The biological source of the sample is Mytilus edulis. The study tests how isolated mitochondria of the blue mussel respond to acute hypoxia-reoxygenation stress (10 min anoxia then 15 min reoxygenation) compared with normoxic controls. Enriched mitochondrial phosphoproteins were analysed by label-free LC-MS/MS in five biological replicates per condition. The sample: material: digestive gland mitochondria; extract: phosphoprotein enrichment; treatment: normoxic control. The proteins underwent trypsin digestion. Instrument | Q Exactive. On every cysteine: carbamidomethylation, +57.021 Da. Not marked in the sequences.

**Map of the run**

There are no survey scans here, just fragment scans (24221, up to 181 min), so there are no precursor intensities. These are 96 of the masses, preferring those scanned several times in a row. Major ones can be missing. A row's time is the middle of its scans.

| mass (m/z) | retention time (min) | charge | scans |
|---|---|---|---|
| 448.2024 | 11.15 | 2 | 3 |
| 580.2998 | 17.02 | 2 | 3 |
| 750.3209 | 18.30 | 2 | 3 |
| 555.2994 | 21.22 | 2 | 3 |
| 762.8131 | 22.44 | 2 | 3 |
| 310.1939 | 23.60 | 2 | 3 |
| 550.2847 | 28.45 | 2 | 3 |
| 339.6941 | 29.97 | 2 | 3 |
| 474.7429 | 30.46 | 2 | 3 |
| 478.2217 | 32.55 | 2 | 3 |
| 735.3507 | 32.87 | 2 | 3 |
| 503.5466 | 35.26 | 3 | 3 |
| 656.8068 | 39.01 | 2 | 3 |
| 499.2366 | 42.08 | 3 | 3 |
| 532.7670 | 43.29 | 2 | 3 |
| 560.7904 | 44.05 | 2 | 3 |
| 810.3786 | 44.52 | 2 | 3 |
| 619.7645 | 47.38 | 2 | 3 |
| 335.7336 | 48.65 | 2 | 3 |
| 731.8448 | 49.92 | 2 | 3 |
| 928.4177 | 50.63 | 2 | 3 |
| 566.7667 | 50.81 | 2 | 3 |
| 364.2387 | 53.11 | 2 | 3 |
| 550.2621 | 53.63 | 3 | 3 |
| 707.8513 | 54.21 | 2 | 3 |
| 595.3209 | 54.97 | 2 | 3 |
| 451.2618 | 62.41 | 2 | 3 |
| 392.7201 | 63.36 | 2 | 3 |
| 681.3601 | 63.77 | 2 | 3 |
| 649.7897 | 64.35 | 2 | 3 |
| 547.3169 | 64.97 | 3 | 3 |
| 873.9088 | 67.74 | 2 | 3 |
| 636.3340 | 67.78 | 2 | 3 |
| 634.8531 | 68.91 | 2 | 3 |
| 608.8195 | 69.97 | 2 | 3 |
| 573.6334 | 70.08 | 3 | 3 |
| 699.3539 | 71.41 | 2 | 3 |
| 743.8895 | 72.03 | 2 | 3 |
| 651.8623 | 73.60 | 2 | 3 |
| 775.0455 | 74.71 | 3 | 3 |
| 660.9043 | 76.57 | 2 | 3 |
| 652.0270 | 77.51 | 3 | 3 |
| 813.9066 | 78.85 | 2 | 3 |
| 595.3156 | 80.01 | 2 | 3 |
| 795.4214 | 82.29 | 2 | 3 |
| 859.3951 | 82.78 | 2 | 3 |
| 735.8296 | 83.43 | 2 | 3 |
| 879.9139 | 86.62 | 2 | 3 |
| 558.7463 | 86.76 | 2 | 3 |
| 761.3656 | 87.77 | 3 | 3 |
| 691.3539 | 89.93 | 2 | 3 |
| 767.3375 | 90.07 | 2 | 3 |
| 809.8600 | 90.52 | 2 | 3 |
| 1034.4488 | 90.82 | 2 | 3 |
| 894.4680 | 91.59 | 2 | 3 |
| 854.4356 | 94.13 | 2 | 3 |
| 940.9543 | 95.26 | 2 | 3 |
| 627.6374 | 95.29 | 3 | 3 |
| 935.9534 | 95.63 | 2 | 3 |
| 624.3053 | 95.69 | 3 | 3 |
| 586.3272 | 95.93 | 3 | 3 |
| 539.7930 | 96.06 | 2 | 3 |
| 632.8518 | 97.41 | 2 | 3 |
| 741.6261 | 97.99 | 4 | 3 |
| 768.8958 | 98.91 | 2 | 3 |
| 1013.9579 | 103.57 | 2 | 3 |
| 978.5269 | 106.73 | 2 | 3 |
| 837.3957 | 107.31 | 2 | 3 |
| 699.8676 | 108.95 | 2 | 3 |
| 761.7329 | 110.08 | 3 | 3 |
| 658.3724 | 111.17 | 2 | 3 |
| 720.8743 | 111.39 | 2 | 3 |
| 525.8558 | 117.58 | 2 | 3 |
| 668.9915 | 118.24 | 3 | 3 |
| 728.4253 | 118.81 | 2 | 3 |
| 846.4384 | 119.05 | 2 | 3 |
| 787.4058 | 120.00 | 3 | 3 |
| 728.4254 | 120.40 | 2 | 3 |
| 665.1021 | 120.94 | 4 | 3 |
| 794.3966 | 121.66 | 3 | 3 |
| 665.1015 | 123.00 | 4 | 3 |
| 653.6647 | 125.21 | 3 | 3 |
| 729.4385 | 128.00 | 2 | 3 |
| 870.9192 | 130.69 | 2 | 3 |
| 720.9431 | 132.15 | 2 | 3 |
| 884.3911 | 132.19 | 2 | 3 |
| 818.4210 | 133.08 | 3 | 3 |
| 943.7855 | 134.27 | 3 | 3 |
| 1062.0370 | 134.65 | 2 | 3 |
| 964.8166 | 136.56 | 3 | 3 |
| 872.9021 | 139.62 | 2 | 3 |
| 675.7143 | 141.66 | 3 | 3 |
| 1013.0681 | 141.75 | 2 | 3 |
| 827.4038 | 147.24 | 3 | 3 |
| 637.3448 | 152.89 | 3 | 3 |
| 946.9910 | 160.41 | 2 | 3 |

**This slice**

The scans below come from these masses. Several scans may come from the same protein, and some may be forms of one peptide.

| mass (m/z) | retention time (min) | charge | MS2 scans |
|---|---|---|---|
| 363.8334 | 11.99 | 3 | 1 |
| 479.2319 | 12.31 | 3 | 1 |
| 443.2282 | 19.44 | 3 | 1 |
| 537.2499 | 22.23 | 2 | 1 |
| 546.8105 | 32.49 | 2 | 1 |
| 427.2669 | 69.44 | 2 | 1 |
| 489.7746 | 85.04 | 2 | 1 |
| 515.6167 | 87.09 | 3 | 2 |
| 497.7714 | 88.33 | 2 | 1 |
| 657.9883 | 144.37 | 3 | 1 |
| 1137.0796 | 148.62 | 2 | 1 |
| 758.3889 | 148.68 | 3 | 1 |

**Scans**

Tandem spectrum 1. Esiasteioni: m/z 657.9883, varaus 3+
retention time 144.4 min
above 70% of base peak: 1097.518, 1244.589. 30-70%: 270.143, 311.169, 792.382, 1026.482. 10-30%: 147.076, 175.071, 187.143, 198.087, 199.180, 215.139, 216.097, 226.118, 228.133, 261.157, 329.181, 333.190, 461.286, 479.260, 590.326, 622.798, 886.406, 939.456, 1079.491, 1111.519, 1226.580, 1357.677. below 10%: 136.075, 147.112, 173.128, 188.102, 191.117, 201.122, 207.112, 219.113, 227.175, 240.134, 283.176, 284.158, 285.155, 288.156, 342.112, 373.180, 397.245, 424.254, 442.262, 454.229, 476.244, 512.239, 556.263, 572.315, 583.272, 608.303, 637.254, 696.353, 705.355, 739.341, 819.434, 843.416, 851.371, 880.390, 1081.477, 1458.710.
Interpretation: LETGELAFPQFMEAFNK
Estimated confidence: 90%
Annotated peaks: 147.112: y1; 215.139: a2; 240.134: y4^2+; 261.157: y2; 479.260: y4; 556.263: y9^2+; 608.303: y5; 696.353: b7-H2O; 739.341: y6; 843.416: b8-H2O; 886.406: y7; 1111.519: y9
Probable co-eluting peptide: SSLLNTIFASFSDEKWK, 3+, precursor 658.34. Ions: 175.071: b2; 288.156: b3; 333.190: y2; 461.286: y3; 590.326: y4; 705.355: y5; 792.382: y6; 939.456: y7; 1026.482: y8; 1097.518: y9; 1244.589: y10; 1357.677: y11

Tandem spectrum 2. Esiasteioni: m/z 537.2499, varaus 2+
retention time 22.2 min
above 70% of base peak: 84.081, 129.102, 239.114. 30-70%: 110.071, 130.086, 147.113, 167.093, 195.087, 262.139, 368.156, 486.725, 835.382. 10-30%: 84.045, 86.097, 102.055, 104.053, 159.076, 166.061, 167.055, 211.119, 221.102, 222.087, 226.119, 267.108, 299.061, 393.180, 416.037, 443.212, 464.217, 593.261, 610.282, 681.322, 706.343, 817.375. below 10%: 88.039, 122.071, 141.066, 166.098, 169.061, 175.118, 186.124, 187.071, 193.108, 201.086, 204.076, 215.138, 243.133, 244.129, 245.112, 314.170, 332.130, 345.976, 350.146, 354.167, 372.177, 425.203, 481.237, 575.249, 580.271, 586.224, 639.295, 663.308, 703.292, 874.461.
Interpretation: THEIEAMDK
Estimated confidence: 99%
Annotated peaks: 84.045: imm. E-H2O; 84.081: imm. K-NH3; 86.097: imm. L/I; 88.039: imm. D; 102.055: imm. E; 104.053: imm. M; 110.071: imm. H; 129.102: y1-H2O; 130.086: y1-NH3; 147.113: y1; 201.086: int. EA; 211.119: a2; 215.138: int. EI-CO; 221.102: b2-H2O; 239.114: b2; 243.133: int. EI; 244.129: y2-H2O; 245.112: y2-NH3; 262.139: y2; 267.108: int. HE; 314.170: int. IEA; 350.146: b3-H2O; 354.167: int. EIE-H2O; 368.156: b3; 372.177: int. EIE; 393.180: y3; 443.212: int. EIEA; 464.217: y4; 481.237: b4; 486.725: y8^2+; 575.249: y5-H2O; 593.261: y5; 610.282: b5; 663.308: b6-H2O; 681.322: b6; 706.343: y6; 817.375: y7-H2O; 835.382: y7

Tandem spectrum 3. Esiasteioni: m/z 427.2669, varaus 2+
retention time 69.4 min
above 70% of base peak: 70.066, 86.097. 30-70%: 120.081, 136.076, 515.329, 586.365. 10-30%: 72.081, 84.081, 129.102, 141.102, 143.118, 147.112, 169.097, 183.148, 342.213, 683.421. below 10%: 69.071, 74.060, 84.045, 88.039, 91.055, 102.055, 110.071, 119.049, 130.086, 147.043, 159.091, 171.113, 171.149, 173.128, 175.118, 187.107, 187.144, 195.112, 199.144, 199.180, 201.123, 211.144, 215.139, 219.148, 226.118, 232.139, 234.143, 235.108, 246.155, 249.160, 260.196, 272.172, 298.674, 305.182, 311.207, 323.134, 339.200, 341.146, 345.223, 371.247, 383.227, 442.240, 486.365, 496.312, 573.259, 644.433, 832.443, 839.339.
Interpretation: GLPAGLIGR
Estimated confidence: 99%
Annotated peaks: 70.066: imm. P; 86.097: imm. L/I; 141.102: int. PA-CO; 143.118: a2; 169.097: int. PA; 171.113: b2; 175.118: y1; 183.148: int. LP-CO; 211.144: int. LP; 226.118: int. PAG; 232.139: y2; 311.207: a4; 339.200: b4; 342.213: y7^2+; 345.223: y3; 515.329: y5; 586.365: y6; 683.421: y7

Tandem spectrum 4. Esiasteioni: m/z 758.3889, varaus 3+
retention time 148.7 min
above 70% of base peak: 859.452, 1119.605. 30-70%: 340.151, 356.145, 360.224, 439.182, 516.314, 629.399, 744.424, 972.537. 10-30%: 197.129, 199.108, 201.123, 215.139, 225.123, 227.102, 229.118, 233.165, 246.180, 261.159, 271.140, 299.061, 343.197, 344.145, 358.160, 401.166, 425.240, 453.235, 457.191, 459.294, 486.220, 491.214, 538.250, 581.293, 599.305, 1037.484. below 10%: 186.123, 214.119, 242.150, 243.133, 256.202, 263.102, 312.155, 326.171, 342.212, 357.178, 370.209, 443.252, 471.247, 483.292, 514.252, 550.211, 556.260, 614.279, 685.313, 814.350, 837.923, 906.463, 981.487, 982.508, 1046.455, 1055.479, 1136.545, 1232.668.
Interpretation: ELDLQPEETVFLDDLGVNVK
Estimated confidence: 99%
Annotated peaks: 186.123: int. VN-CO; 199.108: int. PE-CO; 201.123: int. TV; 214.119: int. VN; 215.139: a2; 225.123: b2-H2O; 227.102: int. PE; 229.118: int. LD; 233.165: int. FL-CO; 242.150: int. LQ; 243.133: b2; 246.180: y2; 261.159: int. FL; 271.140: int. GVN; 340.151: b3-H2O; 342.212: y3-H2O; 343.197: y3-NH3; 344.145: int. LDD; 356.145: int. PEE; 357.178: int. DLQ; 358.160: b3; 360.224: y3; 370.209: int. GVNV; 401.166: int. DDLG; 443.252: a4; 453.235: b4-H2O; 457.191: int. PEET; 459.294: y4; 471.247: b4; 491.214: int. FLDD; 516.314: y5; 556.260: int. PEETV; 581.293: b5-H2O; 599.305: b5; 629.399: y6; 744.424: y7; 837.923: y15^2+; 859.452: y8; 972.537: y9; 1037.484: b9-H2O; 1055.479: b9; 1119.605: y10; 1136.545: b10-H2O

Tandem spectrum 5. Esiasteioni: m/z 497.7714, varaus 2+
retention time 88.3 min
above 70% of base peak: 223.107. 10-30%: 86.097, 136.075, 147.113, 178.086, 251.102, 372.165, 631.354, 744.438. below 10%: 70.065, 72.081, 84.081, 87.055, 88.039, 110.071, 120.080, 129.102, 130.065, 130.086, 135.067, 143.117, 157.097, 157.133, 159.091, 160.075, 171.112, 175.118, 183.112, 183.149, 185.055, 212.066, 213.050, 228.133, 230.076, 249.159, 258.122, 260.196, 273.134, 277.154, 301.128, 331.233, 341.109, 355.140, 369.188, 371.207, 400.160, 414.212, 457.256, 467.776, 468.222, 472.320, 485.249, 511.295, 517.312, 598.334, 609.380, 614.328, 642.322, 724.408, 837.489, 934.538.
Interpretation: SYLNWALK
Estimated confidence: 99%
Annotated peaks: 84.081: imm. K-NH3; 86.097: imm. L/I; 87.055: imm. N; 129.102: y1-H2O; 130.086: y1-NH3; 136.075: imm. Y; 147.113: y1; 159.091: imm. W; 223.107: a2; 228.133: int. LN; 249.159: int. YL-CO; 251.102: b2; 258.122: int. WA; 260.196: y2; 273.134: int. NW-CO; 277.154: int. YL; 301.128: int. NW; 331.233: y3; 371.207: int. WAL; 372.165: int. NWA; 414.212: int. LNW; 485.249: int. LNWA; 517.312: y4; 614.328: y5-NH3; 631.354: y5; 744.438: y6
Probable co-eluting peptide: DNAGLSPLDHALIR, 3+, precursor 497.94. Ions: 175.118: y1; 230.076: b2; 472.320: y4; 609.380: y5; 724.408: y6; 837.489: y7; 934.538: y8

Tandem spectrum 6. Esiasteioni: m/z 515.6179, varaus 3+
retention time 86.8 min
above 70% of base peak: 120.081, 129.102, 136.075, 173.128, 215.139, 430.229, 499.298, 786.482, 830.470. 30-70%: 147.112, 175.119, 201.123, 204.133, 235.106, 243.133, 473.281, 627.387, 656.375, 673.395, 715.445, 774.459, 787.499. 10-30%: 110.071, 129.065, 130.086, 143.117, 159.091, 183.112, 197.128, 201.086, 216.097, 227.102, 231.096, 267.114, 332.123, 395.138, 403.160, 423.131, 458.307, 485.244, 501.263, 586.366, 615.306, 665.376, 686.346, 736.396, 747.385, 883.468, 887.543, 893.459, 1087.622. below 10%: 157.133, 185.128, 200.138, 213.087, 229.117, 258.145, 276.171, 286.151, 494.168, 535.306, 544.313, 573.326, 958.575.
Interpretation: TNLEEALFKPVQR
Estimated confidence: 99%
Annotated peaks: 120.081: imm. F; 175.119: y1; 216.097: b2; 286.151: y2-NH3; 499.298: y4; 535.306: y9-H2O^2+; 544.313: y9^2+; 627.387: y5; 656.375: y11-H2O^2+; 665.376: y11^2+; 774.459: y6; 887.543: y7; 958.575: y8; 1087.622: y9
Probable co-eluting peptide: LELSLGIQR, 2+, precursor 514.81. Ions: 243.133: b2; 473.281: y4; 586.366: y5; 673.395: y6; 786.482: y7

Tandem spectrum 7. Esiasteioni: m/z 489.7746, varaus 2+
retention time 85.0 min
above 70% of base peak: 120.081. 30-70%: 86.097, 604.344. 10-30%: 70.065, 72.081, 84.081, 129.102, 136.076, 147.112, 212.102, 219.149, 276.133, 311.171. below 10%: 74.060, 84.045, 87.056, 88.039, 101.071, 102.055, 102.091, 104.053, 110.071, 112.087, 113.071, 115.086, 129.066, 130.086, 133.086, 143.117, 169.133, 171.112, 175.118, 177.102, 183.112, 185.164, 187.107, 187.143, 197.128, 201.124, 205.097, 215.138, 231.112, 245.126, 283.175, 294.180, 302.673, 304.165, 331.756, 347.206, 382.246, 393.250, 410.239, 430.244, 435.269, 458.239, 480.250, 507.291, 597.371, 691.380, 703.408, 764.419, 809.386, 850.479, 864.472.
Interpretation: AGFVPNVFK
Estimated confidence: 99%
Annotated peaks: 70.065: imm. P; 72.081: imm. V; 84.081: imm. K-NH3; 87.056: imm. N; 101.071: a2; 120.081: imm. F; 129.066: b2; 129.102: y1-H2O; 130.086: y1-NH3; 147.112: y1; 169.133: int. VP-CO; 177.102: int. GF-CO; 197.128: int. VP; 205.097: int. GF; 212.102: int. PN; 276.133: b3; 294.180: y2; 302.673: y5^2+; 304.165: int. GFV; 311.171: int. VPN; 393.250: y3; 410.239: int. VPNV; 458.239: int. FVPN; 507.291: y4; 604.344: y5; 703.408: y6; 850.479: y7

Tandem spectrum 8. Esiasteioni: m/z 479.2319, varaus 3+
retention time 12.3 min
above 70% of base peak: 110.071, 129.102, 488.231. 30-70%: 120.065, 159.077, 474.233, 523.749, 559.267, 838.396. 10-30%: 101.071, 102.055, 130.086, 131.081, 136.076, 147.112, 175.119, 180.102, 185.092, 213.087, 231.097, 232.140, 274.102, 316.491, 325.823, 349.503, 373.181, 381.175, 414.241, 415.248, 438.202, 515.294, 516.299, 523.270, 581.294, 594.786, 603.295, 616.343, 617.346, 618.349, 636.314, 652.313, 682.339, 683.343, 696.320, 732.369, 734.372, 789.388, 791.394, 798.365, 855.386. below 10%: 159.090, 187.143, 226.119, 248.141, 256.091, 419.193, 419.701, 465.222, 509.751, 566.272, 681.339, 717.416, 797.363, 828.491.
Interpretation: RQTHEWHAAAQT
Estimated confidence: 99%
Annotated peaks: 101.071: imm. Q; 102.055: y1-H2O; 110.071: imm. H; 120.065: y1; 159.090: imm. W; 231.097: y2-NH3; 419.701: b6^2+; 488.231: b7^2+; 523.270: b4; 523.749: b8^2+; 559.267: b9^2+; 594.786: b10^2+; 652.313: b5; 838.396: b6

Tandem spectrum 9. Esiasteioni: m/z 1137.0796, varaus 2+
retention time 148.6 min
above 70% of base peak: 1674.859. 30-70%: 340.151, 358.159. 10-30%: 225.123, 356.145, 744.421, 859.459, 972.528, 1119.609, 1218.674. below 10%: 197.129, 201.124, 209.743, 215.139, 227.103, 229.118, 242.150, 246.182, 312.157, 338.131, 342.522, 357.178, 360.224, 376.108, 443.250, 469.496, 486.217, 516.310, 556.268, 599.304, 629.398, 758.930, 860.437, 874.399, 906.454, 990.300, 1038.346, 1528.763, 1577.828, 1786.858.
The same neutral mass as scan 4, in a different charge state and at about the same time. The peaks in common include that scan's y2, y3, y5, y6, y7, y8, y9 and y10.
Interpretation: ELDLQPEETVFLDDLGVNVK
Estimated confidence: 99%
Annotated peaks: 201.124: int. TV; 215.139: a2; 225.123: b2-H2O; 227.103: int. PE; 229.118: int. LD; 242.150: int. LQ; 246.182: y2; 340.151: b3-H2O; 356.145: int. PEE; 357.178: int. DLQ; 358.159: b3; 360.224: y3; 516.310: y5; 599.304: b5; 629.398: y6; 744.421: y7; 859.459: y8; 972.528: y9; 1119.609: y10; 1218.674: y11; 1577.828: y14; 1674.859: y15

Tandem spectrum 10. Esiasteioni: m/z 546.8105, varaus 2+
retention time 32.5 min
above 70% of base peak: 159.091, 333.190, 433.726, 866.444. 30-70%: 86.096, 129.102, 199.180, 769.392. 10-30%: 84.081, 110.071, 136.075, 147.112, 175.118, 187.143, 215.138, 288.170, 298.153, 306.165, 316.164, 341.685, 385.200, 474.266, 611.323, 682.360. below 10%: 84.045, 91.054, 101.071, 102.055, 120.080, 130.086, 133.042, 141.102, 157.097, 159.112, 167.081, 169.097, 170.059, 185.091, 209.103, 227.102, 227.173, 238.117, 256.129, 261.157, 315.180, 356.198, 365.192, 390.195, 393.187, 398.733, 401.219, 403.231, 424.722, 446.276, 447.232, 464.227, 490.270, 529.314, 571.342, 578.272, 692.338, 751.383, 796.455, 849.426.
Interpretation: LLPSAHAVER
Estimated confidence: 99%
Annotated peaks: 84.045: imm. E-H2O; 86.096: imm. L/I; 102.055: imm. E; 110.071: imm. H; 157.097: int. PS-CO; 167.081: int. PS-H2O; 175.118: y1; 185.091: int. PS; 199.180: a2; 209.103: int. AH; 227.173: b2; 238.117: int. PSA-H2O; 256.129: int. PSA; 306.165: y5^2+; 341.685: y6^2+; 385.200: y7^2+; 393.187: int. PSAH; 403.231: y3; 424.722: y8-H2O^2+; 433.726: y8^2+; 464.227: int. PSAHA; 474.266: y4; 490.270: y9^2+; 611.323: y5; 682.360: y6; 751.383: y7-H2O; 769.392: y7; 866.444: y8

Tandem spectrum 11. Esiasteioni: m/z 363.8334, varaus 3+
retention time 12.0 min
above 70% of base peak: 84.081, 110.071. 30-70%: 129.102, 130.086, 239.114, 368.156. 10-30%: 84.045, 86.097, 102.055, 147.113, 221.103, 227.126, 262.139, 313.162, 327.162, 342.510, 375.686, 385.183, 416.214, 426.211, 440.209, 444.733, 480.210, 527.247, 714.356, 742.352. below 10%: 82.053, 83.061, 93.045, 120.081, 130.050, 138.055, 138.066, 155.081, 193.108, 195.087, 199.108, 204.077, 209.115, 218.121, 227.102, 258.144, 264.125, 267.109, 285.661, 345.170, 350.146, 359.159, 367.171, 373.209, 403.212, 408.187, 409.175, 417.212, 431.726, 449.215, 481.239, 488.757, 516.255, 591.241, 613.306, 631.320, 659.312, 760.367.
Relative to scan 2, the neutral mass is about 15.99 Da heavier. The peaks in common include that scan's b2, b3, b4, y1 and y2. Moved by the same mass: that scan's y3 to 409.175, y4 to 480.210.
Interpretation: THEIEAM[Oxidation]DK
Estimated confidence: 99%
Annotated peaks: 84.045: imm. E-H2O; 84.081: imm. K-NH3; 86.097: imm. L/I; 102.055: imm. E; 110.071: imm. H; 129.102: y1-H2O; 130.086: y1-NH3; 147.113: y1; 221.103: b2-H2O; 239.114: b2; 262.139: y2; 350.146: b3-H2O; 368.156: b3; 409.175: y3; 416.214: y4-CH4SO; 480.210: y4; 481.239: b4; 591.241: y5-H2O

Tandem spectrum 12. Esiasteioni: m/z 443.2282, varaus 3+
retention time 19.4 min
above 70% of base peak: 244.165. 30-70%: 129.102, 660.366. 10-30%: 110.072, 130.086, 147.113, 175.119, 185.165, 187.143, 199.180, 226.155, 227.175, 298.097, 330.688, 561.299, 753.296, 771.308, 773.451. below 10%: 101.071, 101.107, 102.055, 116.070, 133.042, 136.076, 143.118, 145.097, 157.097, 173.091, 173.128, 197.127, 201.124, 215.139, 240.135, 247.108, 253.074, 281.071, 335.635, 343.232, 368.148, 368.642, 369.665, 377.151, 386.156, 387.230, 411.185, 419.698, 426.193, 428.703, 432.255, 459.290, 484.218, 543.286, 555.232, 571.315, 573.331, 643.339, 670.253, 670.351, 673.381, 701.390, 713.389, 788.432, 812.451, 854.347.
Interpretation: CHKEDTITVPK
Estimated confidence: 99%
Annotated peaks: 101.107: imm. K; 102.055: imm. E; 110.072: imm. H; 129.102: y1-H2O; 130.086: y1-NH3; 133.042: a1; 147.113: y1; 173.128: int. TV-CO; 187.143: int. TI-CO; 197.127: int. VP; 201.124: int. TV; 215.139: int. TI; 226.155: y2-H2O; 244.165: y2; 298.097: b2; 335.635: b5^2+; 343.232: y3; 377.151: b6-H2O^2+; 386.156: b6^2+; 387.230: y7^2+; 426.193: b3; 484.218: b8-H2O^2+; 555.232: b4; 670.253: b5; 753.296: b6-H2O; 771.308: b6; 773.451: y7

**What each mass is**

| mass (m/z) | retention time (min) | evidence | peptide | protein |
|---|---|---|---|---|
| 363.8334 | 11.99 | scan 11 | THEIEAM[Oxidation]DK | ACAD10 (A0A8S3RDD0) |
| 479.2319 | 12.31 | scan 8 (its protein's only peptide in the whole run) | RQTHEWHAAAQT | EGF-like domain-containing protein (A0A8S3QKV9) (rests on one peptide) |
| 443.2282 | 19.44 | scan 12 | CHKEDTITVPK | ACAD10 (A0A8S3RDD0) |
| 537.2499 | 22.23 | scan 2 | THEIEAMDK | ACAD10 (A0A8S3RDD0) |
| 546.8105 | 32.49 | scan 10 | LLPSAHAVER | ACAD10 (A0A8S3RDD0) |
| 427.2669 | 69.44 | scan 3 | GLPAGLIGR | ACAD10 (A0A8S3RDD0) |
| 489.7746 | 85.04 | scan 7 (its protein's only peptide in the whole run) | AGFVPNVFK | Carboxymuconolactone decarboxylase-like domain-containing protein (A0A8S3VCG2) (rests on one peptide) |
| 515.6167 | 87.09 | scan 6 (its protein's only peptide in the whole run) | TNLEEALFKPVQR | BCR1 (A0A8S3RKE4) (rests on one peptide) |
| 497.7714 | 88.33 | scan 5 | SYLNWALK | ACAD10 (A0A8S3RDD0) |
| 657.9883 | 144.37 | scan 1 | LETGELAFPQFMEAFNK | ACAD10 (A0A8S3RDD0) |
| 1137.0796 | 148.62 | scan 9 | ELDLQPEETVFLDDLGVNVK | ACAD10 (A0A8S3RDD0) |
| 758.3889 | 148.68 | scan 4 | ELDLQPEETVFLDDLGVNVK | ACAD10 (A0A8S3RDD0) |

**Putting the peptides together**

- Scans 1, 2, 3, 4, 5, 9, 10, 11 and 12: 7 peptides of ACAD10 (MEDL_20494, A0A8S3RDD0). These scans cover residues 65-73, 87-103, 131-150, 183-193, 204-211, 251-260 and 366-374 of its 555 residues.